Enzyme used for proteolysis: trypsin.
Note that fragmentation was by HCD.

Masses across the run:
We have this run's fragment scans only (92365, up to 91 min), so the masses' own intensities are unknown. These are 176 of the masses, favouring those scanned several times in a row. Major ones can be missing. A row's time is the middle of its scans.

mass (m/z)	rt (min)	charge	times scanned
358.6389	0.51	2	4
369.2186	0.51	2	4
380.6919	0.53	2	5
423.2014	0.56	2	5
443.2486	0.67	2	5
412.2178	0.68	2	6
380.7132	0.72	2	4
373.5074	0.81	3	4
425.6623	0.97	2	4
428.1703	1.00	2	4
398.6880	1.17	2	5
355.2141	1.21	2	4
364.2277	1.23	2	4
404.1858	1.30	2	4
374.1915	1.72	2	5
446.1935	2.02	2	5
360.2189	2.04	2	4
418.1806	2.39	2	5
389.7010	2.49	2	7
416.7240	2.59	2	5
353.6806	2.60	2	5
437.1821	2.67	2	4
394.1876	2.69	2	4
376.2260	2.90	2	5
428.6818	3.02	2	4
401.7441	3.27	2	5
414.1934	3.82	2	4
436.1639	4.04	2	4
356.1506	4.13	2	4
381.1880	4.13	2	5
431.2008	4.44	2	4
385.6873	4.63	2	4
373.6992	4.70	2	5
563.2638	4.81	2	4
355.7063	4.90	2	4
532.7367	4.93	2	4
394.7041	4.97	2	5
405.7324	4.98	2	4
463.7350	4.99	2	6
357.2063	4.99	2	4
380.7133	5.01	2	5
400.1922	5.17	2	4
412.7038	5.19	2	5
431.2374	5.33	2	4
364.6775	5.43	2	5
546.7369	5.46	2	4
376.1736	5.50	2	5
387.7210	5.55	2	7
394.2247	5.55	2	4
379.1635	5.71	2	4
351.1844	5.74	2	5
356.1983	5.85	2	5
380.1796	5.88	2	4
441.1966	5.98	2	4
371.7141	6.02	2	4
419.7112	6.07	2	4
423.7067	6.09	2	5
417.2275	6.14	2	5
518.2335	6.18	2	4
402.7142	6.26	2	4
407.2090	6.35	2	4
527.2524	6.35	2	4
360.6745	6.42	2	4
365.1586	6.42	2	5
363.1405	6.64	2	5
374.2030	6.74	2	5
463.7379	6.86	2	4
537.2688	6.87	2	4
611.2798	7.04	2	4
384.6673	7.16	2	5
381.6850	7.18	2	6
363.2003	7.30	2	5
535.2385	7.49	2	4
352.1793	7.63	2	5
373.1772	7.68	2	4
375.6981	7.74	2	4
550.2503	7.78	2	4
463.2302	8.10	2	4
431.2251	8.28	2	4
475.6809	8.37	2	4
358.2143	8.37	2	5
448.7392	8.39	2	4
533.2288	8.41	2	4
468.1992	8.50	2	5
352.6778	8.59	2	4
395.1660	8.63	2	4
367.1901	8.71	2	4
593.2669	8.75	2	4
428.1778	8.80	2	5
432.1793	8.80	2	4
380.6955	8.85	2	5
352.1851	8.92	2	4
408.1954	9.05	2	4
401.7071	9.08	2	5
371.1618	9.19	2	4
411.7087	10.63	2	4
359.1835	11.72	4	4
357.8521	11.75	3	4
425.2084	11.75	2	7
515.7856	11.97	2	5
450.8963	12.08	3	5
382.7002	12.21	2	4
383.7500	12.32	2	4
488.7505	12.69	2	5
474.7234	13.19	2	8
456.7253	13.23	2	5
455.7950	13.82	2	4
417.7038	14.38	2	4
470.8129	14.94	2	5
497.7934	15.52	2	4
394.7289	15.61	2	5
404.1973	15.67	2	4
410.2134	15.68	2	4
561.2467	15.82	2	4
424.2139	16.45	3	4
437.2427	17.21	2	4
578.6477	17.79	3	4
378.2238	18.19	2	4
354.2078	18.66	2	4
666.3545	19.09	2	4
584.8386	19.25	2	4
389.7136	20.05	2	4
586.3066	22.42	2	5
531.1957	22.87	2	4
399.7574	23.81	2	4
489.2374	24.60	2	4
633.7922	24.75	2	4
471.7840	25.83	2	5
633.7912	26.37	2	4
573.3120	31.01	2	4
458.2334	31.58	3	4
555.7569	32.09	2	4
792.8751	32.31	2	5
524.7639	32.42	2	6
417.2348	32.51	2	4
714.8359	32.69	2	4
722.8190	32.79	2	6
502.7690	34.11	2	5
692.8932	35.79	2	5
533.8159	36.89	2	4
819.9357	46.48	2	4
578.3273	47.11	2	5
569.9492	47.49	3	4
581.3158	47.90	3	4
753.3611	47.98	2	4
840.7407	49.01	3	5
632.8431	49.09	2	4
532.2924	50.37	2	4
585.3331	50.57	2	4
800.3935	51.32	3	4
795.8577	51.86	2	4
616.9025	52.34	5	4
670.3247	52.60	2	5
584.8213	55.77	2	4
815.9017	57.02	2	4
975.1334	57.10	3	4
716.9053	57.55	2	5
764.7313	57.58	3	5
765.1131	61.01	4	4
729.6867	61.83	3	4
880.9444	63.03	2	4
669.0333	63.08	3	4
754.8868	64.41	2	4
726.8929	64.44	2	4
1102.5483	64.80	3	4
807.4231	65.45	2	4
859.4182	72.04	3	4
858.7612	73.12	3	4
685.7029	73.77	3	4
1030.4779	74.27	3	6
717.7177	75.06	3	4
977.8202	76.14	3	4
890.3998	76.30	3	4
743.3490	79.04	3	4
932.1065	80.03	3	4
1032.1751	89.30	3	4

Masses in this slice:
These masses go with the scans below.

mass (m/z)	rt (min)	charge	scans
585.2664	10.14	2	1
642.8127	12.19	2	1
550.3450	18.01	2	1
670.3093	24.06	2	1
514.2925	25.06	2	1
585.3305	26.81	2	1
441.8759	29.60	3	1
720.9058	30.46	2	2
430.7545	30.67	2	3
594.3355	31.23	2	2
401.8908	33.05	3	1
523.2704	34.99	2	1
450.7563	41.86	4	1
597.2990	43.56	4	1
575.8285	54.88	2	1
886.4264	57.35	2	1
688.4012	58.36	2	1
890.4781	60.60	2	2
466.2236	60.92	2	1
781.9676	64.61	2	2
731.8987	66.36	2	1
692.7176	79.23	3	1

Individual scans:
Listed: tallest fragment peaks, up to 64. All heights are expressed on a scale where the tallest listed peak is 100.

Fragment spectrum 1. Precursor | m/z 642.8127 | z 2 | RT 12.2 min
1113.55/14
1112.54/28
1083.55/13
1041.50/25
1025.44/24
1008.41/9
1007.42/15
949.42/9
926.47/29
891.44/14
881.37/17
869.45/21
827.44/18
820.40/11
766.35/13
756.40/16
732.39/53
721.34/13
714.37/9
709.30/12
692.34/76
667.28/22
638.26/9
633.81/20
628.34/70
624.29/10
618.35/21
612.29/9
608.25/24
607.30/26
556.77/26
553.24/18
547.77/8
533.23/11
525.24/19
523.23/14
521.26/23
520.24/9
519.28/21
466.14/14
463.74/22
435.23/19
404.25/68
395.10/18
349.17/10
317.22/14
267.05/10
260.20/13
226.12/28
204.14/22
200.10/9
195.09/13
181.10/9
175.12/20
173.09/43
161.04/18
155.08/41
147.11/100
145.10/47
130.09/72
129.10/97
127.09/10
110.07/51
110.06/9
Assignments: y1 (147.11), y2 (260.20), y3 (317.22), y4 (404.25), y5 (519.28), y6 (618.35), y7 (732.39), y8 (869.45), y8(2+) (435.23), y9 (926.47), y9(2+) (463.74), y10 (1041.50), y10(2+) (521.26), y11 (1112.54), y11(2+) (556.77), y12(2+) (607.30), b2 (173.09), b6 (553.24), b7 (667.28), b8 (766.35), b9 (881.37), b11 (1025.44), y1-H2O (129.10), y1-NH3 (130.09), y11-H2O(2+) (547.77), b2-H2O (155.08), b3-H2O (226.12), b11-H2O (1007.42), b11-NH3 (1008.41), a2 (145.10), a6 (525.24), precursor-H2O(2+) (633.81), int(GH) (195.09), H immonium (110.07)
Putative peptide: ATADGHNVDSGLK
Chance of being right: 0.99
Other candidates: none

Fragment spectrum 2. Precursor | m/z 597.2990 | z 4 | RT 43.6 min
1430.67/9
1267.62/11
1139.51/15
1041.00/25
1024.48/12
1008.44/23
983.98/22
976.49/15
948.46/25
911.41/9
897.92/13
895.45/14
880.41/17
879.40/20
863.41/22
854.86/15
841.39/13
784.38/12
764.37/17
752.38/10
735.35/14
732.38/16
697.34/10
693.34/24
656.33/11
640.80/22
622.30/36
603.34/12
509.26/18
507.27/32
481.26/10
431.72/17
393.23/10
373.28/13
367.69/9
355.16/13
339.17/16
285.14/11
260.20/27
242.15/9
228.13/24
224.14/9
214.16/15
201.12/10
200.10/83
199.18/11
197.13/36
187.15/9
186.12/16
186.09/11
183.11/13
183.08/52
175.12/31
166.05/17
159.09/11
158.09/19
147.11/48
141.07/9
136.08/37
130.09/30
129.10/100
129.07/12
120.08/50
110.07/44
Assignments: no ion series assigned
Putative peptide: not identified

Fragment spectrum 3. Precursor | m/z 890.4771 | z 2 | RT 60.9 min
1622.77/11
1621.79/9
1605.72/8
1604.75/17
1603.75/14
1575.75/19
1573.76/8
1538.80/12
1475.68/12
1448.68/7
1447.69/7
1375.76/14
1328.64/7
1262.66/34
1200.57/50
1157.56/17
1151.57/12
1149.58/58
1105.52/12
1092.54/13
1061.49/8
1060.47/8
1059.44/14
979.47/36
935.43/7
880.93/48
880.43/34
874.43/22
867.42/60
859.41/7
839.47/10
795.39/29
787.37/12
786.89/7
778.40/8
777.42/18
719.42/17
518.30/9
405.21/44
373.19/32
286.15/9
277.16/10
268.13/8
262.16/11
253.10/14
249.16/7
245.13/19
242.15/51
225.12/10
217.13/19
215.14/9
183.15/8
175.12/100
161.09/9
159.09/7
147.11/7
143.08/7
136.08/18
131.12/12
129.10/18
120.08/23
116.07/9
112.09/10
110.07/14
Assignments: y1 (175.12), y7 (777.42), y9 (979.47), y10 (1092.54), y11 (1149.58), y13 (1375.76), y14 (1538.80), b2 (242.15), b3 (405.21), b4 (518.30), b12 (1262.66), y8-H2O (874.43), b2-NH3 (225.12), R-NH3 immonium (112.09), Y immonium (136.08)
Putative peptide: LQYLLGISDSTAETLR
Chance of being right: 0.99
Other candidates: none

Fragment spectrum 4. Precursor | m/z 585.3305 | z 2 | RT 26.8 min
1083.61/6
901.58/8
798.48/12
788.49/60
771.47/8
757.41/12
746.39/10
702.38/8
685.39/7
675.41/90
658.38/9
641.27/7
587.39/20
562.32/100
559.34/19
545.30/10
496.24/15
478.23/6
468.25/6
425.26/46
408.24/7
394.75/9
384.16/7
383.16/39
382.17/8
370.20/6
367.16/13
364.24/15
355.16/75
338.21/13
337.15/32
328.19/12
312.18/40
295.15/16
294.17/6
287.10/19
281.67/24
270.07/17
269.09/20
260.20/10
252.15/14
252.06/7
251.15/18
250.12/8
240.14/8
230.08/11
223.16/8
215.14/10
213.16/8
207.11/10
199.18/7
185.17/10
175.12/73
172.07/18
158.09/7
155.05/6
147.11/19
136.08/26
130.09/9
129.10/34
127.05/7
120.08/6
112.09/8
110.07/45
Assignments: y1 (175.12), y2 (312.18), y3 (425.26), y4 (562.32), y5 (675.41), y5(2+) (338.21), y6 (788.49), y6(2+) (394.75), y7 (901.58), b3 (269.09), b4 (382.17), y1-NH3 (158.09), y2-H2O (294.17), y2-NH3 (295.15), y3-NH3 (408.24), y4-NH3 (545.30), y5-NH3 (658.38), y6-NH3 (771.47), b3-NH3 (252.06), b5-NH3 (478.23), int(NG) (172.07), int(LH-CO) (223.16), int(LH) (251.15), int(LLH) (364.24), H immonium (110.07), R-NH3 immonium (112.09)
Putative peptide: D(-h2o)NGLLLHIHR
Chance of being right: 0.60
Other candidates: none

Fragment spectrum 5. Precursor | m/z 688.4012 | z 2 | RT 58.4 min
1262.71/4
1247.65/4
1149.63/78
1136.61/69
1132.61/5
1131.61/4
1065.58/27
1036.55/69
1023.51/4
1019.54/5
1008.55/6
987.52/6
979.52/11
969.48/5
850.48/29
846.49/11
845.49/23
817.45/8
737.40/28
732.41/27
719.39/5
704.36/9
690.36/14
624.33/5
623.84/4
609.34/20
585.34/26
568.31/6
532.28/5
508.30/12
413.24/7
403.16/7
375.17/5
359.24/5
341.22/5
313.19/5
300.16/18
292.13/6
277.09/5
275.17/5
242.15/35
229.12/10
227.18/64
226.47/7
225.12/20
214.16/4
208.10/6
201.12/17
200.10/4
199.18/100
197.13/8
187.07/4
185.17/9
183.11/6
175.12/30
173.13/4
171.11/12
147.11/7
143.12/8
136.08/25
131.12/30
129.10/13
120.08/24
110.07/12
Assignments: y1 (175.12), y5 (609.34), y6 (737.40), y7 (850.48), y8 (979.52), y9 (1036.55), y10 (1149.63), y11 (1262.71), b2 (227.18), y6-H2O (719.39), y10-H2O (1131.61), y10-NH3 (1132.61), a2 (199.18), int(LG-CO) (143.12), int(LG) (171.11), int(GE) (187.07), int(LGE) (300.16), int(ILGE) (413.24), F immonium (120.08)
Putative peptide: IILGELQTSFVR
Chance of being right: 0.99
Other candidates: none
Likely interfering peptide: LQAGYLFPEIAR (2+), giving b2 (242.15), b3 (313.19), y3 (359.24), y5 (585.34), y6 (732.41), y7 (845.49), y8 (1008.55), y9 (1065.58), y10 (1136.61)

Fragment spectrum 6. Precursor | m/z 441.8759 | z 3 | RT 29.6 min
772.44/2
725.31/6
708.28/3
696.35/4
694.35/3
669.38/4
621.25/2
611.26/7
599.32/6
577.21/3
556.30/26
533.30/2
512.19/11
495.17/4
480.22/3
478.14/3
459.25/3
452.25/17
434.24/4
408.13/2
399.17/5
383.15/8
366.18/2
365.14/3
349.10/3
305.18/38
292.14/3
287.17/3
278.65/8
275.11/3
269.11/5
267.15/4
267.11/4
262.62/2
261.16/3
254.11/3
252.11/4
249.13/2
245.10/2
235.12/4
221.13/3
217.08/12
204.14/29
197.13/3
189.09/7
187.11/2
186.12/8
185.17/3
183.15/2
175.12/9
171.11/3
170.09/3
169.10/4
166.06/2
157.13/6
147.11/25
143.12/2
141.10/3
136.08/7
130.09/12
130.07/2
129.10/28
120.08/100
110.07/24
Assignments: y1 (147.11), y2 (204.14), y3 (305.18), y4 (452.25), y5 (599.32), b3 (383.15), b4 (512.19), b5 (611.26), b6 (725.31), y1-H2O (129.10), y1-NH3 (130.09), y2-H2O (186.12), y2-NH3 (187.11), y3-H2O (287.17), y4-H2O (434.24), b3-H2O (365.14), b4-NH3 (495.17), b6-NH3 (708.28), int(FT-CO) (221.13), int(FT) (249.13), int(HE) (267.11), int(MH) (269.11), int(HEV) (366.18), int(HEVN) (480.22), H immonium (110.07), F immonium (120.08)
Putative peptide: NMHEVNFFTGK
Chance of being right: 0.99
Other candidates: none

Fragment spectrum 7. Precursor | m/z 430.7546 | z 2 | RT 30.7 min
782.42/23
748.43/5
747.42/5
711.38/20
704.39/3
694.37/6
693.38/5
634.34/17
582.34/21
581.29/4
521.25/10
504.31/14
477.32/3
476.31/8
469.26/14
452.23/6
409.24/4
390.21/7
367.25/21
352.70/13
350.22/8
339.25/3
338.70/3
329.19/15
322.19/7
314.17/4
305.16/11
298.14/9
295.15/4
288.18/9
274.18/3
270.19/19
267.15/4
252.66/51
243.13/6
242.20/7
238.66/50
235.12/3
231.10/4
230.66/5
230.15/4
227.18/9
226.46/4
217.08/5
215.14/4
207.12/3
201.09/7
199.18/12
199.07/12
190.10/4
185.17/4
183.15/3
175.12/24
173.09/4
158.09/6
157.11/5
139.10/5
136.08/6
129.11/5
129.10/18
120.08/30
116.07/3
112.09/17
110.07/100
Assignments: y1 (175.12), y4 (390.21), y5 (521.25), y6 (634.34), y7 (747.42), b2 (227.18), y1-H2O (157.11), y1-NH3 (158.09), a2 (199.18), R-NH3 immonium (112.09), R immonium (129.11)
Putative peptide: ILIMGGTR
Chance of being right: 0.90
Other candidates: none

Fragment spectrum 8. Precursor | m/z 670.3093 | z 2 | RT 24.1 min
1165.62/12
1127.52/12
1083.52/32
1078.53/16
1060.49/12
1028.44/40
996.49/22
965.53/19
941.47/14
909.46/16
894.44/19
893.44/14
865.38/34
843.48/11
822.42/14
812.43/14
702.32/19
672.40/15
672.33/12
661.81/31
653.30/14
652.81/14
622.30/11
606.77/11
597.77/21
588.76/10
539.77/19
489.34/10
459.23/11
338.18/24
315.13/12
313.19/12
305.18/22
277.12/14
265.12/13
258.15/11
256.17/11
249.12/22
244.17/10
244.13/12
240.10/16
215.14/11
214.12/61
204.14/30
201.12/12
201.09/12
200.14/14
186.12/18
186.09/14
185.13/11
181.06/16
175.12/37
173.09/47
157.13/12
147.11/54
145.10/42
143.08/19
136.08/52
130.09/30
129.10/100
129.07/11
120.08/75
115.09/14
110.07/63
Compared with scan 6, the neutral mass is about 16.00 Da heavier. The peaks in common include scan 6's y1, y2 and y3.
Assignments: y1 (147.11), y2 (204.14), y3 (305.18), y7 (812.43), y8 (941.47), y9 (1078.53), y9(2+) (539.77), y1-H2O (129.10), y1-NH3 (130.09), y2-H2O (186.12), H immonium (110.07), F immonium (120.08)
Putative peptide: NM(ox)HEVNFFTGK
Chance of being right: 0.99
Other candidates: none

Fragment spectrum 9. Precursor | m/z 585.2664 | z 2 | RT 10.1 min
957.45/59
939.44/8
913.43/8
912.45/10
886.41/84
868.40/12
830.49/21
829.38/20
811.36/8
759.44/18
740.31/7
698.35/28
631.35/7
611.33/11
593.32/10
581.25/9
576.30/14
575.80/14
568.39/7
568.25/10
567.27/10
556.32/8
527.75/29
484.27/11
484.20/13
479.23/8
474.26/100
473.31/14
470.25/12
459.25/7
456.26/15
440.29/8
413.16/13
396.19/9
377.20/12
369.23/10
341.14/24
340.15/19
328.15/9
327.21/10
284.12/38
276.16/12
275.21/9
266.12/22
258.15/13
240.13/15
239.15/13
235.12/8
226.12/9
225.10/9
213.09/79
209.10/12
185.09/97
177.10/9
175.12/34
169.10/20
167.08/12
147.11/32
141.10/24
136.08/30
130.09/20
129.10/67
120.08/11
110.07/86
Assignments: y1 (147.11), y2 (276.16), y3 (377.20), y4 (474.26), y6 (698.35), y8 (886.41), y9 (957.45), y9(2+) (479.23), y10(2+) (527.75), b2 (213.09), b3 (284.12), b4 (341.14), y1-H2O (129.10), y1-NH3 (130.09), y2-H2O (258.15), y8-H2O (868.40), y9-H2O (939.44), b3-H2O (266.12), a2 (185.09), int(PA-CO) (141.10), int(PA) (169.10), int(SH) (225.10), int(PAG) (226.12), int(HP) (235.12), int(PTE) (328.15), int(GMSH) (413.16), int(PAGMSH) (581.25), H immonium (110.07)
Putative peptide: DPAGMSHPTEK
Chance of being right: 0.99
Other candidates: none

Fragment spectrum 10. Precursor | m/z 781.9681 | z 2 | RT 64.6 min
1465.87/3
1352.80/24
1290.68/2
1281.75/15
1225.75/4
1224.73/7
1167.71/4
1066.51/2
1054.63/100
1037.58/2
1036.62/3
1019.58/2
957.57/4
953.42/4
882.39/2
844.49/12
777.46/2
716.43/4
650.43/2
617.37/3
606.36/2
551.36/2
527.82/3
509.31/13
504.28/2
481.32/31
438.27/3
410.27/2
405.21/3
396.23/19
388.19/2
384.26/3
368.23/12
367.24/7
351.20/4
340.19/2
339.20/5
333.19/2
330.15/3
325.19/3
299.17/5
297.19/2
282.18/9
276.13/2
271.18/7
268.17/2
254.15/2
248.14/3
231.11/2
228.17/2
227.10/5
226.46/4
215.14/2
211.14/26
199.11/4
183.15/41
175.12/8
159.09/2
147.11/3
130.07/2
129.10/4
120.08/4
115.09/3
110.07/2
Assignments: y1 (175.12), y3 (405.21), y4 (504.28), y5 (617.37), y6 (716.43), y8 (844.49), y9 (957.57), y10 (1054.63), y10(2+) (527.82), y11 (1167.71), y12 (1224.73), y13 (1281.75), y14 (1352.80), y15 (1465.87), b2 (211.14), b3 (282.18), b4 (339.20), b5 (396.23), b6 (509.31), b7 (606.36), y3-NH3 (388.19), y10-H2O (1036.62), a2 (183.15), a5 (368.23), a6 (481.32), int(GLP) (268.17), int(LAGG) (299.17), int(GGLP) (325.19), int(PIGAV) (438.27)
Putative peptide: PLAGGLPIGAVLVTER
Chance of being right: 0.99
Other candidates: none

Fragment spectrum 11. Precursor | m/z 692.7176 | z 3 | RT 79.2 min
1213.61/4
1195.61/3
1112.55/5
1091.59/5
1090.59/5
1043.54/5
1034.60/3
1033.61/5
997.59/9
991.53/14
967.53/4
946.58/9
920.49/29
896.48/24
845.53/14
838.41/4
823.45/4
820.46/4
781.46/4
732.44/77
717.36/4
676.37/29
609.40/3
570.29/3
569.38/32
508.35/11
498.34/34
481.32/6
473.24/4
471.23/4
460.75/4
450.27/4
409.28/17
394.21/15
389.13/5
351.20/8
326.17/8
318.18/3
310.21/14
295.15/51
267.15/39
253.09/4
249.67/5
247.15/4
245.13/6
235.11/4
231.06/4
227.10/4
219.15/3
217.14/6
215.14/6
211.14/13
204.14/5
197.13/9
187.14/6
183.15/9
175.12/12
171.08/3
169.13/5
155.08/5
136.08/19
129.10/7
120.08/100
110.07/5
Assignments: y1 (175.12), y4 (498.34), y4(2+) (249.67), y5 (569.38), y6 (732.44), y7 (845.53), y8 (946.58), y9 (1033.61), b2 (197.13), b3 (310.21), b4 (409.28), b5 (508.35), b6 (609.40), y4-NH3 (481.32), b12-NH3 (1213.61), a2 (169.13), int(PI-CO) (183.15), int(TL-CO) (187.14), int(PI) (211.14), int(TL) (215.14), int(FS) (235.11), F immonium (120.08), Y immonium (136.08)
Putative peptide: VPIVVTGNDFSTLYAPLIR selected as M+1
Chance of being right: 0.90
Other candidates: none

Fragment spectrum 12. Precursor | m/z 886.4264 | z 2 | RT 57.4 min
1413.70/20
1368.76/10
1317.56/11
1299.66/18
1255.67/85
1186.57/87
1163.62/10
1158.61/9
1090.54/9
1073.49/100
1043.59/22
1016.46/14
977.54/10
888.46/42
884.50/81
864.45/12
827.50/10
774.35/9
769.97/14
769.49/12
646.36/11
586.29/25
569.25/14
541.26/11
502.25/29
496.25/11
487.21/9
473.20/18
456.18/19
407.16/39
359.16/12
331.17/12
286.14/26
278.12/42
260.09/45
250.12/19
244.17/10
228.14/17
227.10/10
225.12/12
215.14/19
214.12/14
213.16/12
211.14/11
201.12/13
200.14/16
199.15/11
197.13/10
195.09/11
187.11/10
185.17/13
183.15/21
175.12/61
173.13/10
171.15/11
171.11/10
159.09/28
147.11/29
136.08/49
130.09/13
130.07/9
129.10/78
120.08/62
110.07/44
Assignments: y1 (175.12), y4 (496.25), y8 (1016.46), y9 (1073.49), y10 (1186.57), y11 (1299.66), y12 (1413.70), b3 (260.09), b4 (359.16), b5 (473.20), b6 (586.29), b5-NH3 (456.18), a4 (331.17), F immonium (120.08), Y immonium (136.08)
Putative peptide: SGDVNIIGQNFMTGYR
Chance of being right: 0.99
Other candidates: none

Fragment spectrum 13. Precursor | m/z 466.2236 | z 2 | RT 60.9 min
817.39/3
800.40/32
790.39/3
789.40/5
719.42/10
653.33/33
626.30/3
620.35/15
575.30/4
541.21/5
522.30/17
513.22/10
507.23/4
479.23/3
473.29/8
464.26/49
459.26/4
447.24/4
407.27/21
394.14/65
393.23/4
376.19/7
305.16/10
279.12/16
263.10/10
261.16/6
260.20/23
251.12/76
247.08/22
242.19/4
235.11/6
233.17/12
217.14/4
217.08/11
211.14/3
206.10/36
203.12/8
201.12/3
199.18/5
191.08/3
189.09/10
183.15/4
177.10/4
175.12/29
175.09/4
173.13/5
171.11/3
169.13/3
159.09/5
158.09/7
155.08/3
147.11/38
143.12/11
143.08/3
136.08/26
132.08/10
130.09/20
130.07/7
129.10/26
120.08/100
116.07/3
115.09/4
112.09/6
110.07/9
Assignments: y1 (147.11), y2 (260.20), y3 (407.27), y4 (522.30), y5 (653.33), y6 (800.40), b2 (279.12), y1-H2O (129.10), y1-NH3 (130.09), y2-H2O (242.19), a2 (251.12), int(FL-CO) (233.17), int(DF-CO) (235.11), int(MD) (247.08), int(FL) (261.16), int(DF) (263.10), int(DFL) (376.19), int(FMD) (394.14), int(MDFL) (507.23), int(FMDF) (541.21), F immonium (120.08)
Putative peptide: MFMDFLK
Chance of being right: 0.99
Other candidates: none

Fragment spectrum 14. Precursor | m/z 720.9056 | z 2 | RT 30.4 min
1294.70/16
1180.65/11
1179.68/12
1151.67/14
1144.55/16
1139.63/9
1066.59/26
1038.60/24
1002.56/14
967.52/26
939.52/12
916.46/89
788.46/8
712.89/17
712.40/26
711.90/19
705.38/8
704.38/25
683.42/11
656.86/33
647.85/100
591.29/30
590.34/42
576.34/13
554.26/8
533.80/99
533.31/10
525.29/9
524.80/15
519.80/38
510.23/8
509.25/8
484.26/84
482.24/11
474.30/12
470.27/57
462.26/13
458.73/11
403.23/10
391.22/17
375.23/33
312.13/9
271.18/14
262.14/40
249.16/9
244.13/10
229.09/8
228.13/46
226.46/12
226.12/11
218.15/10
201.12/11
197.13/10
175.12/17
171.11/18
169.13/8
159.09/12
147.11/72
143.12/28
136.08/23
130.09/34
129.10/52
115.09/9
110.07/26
Assignments: y1 (147.11), y2 (262.14), y3 (375.23), y4 (474.30), b6(2+) (391.22), b7 (967.52), b7(2+) (484.26), b8 (1066.59), b8(2+) (533.80), b9 (1179.68), b9(2+) (590.34), b10 (1294.70), b10(2+) (647.85), y1-H2O (129.10), y1-NH3 (130.09), y2-H2O (244.13), y9-NH3 (1180.65), b8-H2O(2+) (524.80), b8-NH3(2+) (525.29), a7 (939.52), a8 (1038.60), precursor-H2O(2+) (711.90), precursor-NH3(2+) (712.40), Y immonium (136.08), W immonium (159.09)
Putative peptide: RSFK(me2)YAWVLDK
Chance of being right: 0.70
Other candidates: R(me2)SFKYAWVLDK 0.10
Positional isomers that this scan does not fully resolve.

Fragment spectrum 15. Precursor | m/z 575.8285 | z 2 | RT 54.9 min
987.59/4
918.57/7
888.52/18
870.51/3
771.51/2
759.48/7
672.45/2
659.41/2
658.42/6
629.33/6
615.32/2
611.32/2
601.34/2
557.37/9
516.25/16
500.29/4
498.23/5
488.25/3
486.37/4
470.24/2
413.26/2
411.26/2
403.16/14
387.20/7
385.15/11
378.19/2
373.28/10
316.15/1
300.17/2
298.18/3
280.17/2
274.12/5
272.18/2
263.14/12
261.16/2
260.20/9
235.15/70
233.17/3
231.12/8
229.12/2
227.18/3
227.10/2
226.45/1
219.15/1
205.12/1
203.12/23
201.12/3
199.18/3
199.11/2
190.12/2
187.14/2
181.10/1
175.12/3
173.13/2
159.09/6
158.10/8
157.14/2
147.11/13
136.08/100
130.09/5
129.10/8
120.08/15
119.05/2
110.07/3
Assignments: y1 (147.11), y2 (260.20), y3 (373.28), y4 (486.37), y5 (672.45), y6 (759.48), y7 (888.52), y8 (987.59), b2 (263.14), y1-H2O (129.10), y1-NH3 (130.09), y7-H2O (870.51), a2 (235.15), int(II-CO) (199.18), int(VE-CO) (201.12), int(II) (227.18), int(VE) (229.12), int(WI-CO) (272.18), int(SW) (274.12), int(WI) (300.17), int(VES) (316.15), int(ESW-H2O) (385.15), int(SWI) (387.20), int(ESW) (403.16), int(WII) (413.26), int(SWII) (500.29), int(ESWI) (516.25), Y immonium (136.08), W immonium (159.09)
Putative peptide: YVESWIIIK
Chance of being right: 0.99
Other candidates: none
Likely interfering peptide: MVFLTPTVIK (2+), giving b2 (231.12), b3 (378.19), y5 (557.37), y6 (658.42), y8 (918.57)

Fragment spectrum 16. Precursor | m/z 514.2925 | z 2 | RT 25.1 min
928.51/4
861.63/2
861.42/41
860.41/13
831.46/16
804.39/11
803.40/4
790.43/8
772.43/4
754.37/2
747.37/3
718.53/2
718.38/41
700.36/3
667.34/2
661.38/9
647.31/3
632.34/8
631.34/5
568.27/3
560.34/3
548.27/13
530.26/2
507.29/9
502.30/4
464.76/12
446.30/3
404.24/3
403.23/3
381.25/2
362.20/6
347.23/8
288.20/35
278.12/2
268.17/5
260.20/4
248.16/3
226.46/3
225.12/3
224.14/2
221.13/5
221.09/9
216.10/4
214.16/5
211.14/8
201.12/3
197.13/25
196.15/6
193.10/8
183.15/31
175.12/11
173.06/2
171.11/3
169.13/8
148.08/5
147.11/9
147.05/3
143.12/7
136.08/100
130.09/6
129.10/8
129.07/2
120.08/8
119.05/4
Assignments: y1 (147.11), y2 (248.16), y3 (362.20), y5 (548.27), y7 (718.38), y8 (831.46), y9 (928.51), y9(2+) (464.76), b2 (197.13), y1-H2O (129.10), y1-NH3 (130.09), y5-H2O (530.26), y7-H2O (700.36), a2 (169.13), int(PIG) (268.17), int(PIGI) (381.25)
Putative peptide: VPIGIGENTK
Chance of being right: 0.99
Other candidates: none

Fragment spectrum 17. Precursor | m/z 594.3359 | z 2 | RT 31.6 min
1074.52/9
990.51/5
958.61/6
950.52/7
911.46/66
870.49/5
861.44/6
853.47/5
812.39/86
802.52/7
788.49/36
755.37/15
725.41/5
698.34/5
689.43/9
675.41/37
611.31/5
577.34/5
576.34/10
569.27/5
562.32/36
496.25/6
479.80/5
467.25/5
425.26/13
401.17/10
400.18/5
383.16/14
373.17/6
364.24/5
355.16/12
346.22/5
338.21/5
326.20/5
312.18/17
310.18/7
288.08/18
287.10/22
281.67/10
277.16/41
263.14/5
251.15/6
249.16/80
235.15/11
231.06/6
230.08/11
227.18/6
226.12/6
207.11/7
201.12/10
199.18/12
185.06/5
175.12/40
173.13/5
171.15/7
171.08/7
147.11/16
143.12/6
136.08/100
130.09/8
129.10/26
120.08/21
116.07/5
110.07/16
Assignments: y1 (175.12), y2 (312.18), y3 (425.26), y4 (562.32), y5 (675.41), y5(2+) (338.21), y6 (788.49), y8(2+) (479.80), b2 (230.08), b3 (287.10), b4 (400.18), b4-NH3 (383.16), int(LLH) (364.24), H immonium (110.07)
Putative peptide: DNGLLLHIHR
Chance of being right: 0.99
Other candidates: none

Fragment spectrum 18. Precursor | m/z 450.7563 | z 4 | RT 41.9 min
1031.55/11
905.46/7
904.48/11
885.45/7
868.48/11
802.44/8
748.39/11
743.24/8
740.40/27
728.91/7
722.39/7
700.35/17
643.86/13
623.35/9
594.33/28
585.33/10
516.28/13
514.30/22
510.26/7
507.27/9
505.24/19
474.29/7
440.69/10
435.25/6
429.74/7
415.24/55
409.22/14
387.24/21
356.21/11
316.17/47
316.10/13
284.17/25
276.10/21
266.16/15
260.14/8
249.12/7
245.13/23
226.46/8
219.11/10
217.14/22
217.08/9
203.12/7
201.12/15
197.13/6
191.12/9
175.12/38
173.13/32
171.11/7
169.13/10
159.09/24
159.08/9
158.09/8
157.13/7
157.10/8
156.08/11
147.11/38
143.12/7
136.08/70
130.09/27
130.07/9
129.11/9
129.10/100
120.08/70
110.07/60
Assignments: y1 (147.11), y2 (284.17), y6 (740.40), y7 (868.48), y8 (1031.55), y8(2+) (516.28), y10(2+) (594.33), y11(2+) (643.86), y13(2+) (728.91), y14(2+) (802.44), b2 (197.13), b4 (415.24), b5 (514.30), y1-H2O (129.10), y1-NH3 (130.09), y2-H2O (266.16), y6-H2O (722.39), y8-H2O(2+) (507.27), a2 (169.13), a4 (387.24), int(AV-CO) (143.12), int(VG) (157.10), int(AV) (171.11), int(FA-CO) (191.12), int(PF-CO) (217.14), int(FA) (219.11), int(PF) (245.13), int(PFA) (316.17), H immonium (110.07), F immonium (120.08), Y immonium (136.08)
Putative peptide: VPFAVVGVYKEDLVHK
Chance of being right: 0.99
Other candidates: none

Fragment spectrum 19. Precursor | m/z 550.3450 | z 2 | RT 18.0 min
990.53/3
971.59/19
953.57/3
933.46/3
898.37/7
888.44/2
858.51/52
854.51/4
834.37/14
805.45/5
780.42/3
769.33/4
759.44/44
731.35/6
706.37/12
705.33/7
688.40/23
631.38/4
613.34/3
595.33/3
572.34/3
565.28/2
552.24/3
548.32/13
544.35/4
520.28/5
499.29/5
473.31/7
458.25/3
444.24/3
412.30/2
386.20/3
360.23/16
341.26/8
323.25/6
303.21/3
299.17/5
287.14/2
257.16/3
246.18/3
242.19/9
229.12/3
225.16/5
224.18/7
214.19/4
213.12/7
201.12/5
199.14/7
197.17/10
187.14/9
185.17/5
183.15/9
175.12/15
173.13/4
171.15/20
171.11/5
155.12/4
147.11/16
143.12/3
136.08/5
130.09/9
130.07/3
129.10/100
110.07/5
Assignments: y1 (147.11), y2 (246.18), y3 (303.21), y4 (360.23), y5 (473.31), y6 (544.35), y7 (631.38), y8 (688.40), y9 (759.44), y10 (858.51), y11 (971.59), b2 (242.19), b3 (341.26), b4 (412.30), b10 (854.51), b11 (953.57), y1-H2O (129.10), y1-NH3 (130.09), b2-H2O (224.18), b2-NH3 (225.16), b3-H2O (323.25), a2 (214.19), int(VA-CO) (143.12), int(VA) (171.11), int(AGSA) (287.14), int(AIGG) (299.17)
Putative peptide: KLVAGSAIGGVK
Chance of being right: 0.99
Other candidates: none

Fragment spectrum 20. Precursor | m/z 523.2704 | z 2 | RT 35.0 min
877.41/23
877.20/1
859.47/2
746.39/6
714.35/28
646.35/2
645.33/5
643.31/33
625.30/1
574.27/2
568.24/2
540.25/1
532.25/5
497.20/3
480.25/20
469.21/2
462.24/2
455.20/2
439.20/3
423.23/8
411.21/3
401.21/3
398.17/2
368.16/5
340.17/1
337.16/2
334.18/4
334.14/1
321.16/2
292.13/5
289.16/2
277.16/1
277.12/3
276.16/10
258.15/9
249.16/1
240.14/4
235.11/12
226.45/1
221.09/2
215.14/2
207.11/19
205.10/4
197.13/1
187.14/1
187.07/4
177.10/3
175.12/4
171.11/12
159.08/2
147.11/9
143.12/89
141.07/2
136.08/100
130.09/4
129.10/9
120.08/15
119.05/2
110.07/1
Assignments: y1 (175.12), y3 (401.21), y4 (532.25), y6 (746.39), y7 (859.47), b2 (187.07), b6 (645.33), a2 (159.08)
Putative peptide: GELTIMPER
Chance of being right: 0.75
Other candidates: none

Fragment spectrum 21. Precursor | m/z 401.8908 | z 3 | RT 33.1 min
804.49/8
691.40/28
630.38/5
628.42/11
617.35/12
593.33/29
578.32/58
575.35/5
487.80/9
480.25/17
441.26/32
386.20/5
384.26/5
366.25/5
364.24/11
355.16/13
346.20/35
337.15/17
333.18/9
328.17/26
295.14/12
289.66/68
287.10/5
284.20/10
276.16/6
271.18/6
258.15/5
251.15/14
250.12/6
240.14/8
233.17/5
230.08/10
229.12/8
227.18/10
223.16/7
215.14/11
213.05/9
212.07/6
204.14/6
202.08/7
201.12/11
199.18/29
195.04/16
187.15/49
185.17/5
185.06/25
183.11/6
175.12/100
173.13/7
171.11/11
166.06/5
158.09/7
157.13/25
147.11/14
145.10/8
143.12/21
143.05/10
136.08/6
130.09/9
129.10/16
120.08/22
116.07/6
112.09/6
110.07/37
Relative to scan 17, the neutral mass is about 15.99 Da heavier. The peaks in common include scan 17's b2, b3 and y1. Shifted by that mass, divided by the ion's charge: that scan's y2 to 328.17, y3 to 441.26, y4 to 578.32, y5 to 691.40, y5(2+) to 346.20.
Assignments: y1 (175.12), y2 (328.17), y3 (441.26), y4 (578.32), y4(2+) (289.66), y5 (691.40), y5(2+) (346.20), y6 (804.49), y8(2+) (487.80), b2 (230.08), b3 (287.10), y1-NH3 (158.09), b2-H2O (212.07), b2-NH3 (213.05), a2 (202.08), int(GL-CO) (143.12), int(GL) (171.11), int(LL-CO) (199.18), int(LH-CO) (223.16), int(LL) (227.18), int(LH) (251.15), int(GLL) (284.20), int(LLH) (364.24), H immonium (110.07), R-NH3 immonium (112.09)
Putative peptide: DNGLLLHIH(ox)R
Chance of being right: 0.90
Other candidates: none

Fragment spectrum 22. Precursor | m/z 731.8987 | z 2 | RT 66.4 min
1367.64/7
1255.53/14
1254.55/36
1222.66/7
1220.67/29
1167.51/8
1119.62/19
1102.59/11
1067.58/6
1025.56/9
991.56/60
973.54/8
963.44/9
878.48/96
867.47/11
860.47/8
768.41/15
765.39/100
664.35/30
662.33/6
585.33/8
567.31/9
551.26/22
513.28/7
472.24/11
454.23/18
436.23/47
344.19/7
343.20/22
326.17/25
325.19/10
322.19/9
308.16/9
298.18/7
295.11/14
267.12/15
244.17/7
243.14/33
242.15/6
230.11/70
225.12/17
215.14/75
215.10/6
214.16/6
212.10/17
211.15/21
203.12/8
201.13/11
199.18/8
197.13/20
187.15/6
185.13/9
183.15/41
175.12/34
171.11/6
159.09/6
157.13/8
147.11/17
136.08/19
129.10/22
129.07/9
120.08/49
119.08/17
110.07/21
Assignments: y1 (175.12), y2 (322.19), y3 (436.23), y4 (551.26), y5 (664.35), y6 (765.39), y7 (878.48), y8 (991.56), y9 (1119.62), y10 (1220.67), b2 (243.14), b3 (344.19), b4 (472.24), b5 (585.33), y7-H2O (860.47), y8-H2O (973.54), y9-NH3 (1102.59), b2-H2O (225.12), b3-H2O (326.17), b4-H2O (454.23), b5-H2O (567.31), a2 (215.14), int(TQ-H2O) (212.10), int(QL-CO) (214.16), int(TQ) (230.11), int(QL) (242.15), int(ITQ-H2O) (325.19), int(ITQ) (343.20), F immonium (120.08)
Putative peptide: EITQLLTLDNFR
Chance of being right: 0.99
Other candidates: none

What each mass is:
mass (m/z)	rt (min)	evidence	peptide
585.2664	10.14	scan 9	DPAGMSHPTEK
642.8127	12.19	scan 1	ATADGHNVDSGLK
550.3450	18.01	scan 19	KLVAGSAIGGVK
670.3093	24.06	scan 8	NM(ox)HEVNFFTGK
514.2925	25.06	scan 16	VPIGIGENTK
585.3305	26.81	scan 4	D(-h2o)NGLLLHIHR (uncertain)
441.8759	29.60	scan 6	NMHEVNFFTGK
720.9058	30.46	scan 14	RSFK(me2)YAWVLDK (site uncertain)
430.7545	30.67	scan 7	ILIMGGTR
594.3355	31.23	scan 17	DNGLLLHIHR
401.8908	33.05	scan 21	DNGLLLHIH(ox)R
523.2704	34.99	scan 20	GELTIMPER (uncertain)
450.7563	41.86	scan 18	VPFAVVGVYKEDLVHK
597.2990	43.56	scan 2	unknown
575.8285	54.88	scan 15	YVESWIIIK
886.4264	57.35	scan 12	SGDVNIIGQNFMTGYR
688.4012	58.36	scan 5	IILGELQTSFVR
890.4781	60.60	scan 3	LQYLLGISDSTAETLR
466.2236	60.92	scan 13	MFMDFLK
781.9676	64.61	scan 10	PLAGGLPIGAVLVTER
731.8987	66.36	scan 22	EITQLLTLDNFR
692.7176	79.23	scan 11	VPIVVTGNDFSTLYAPLIR selected as M+1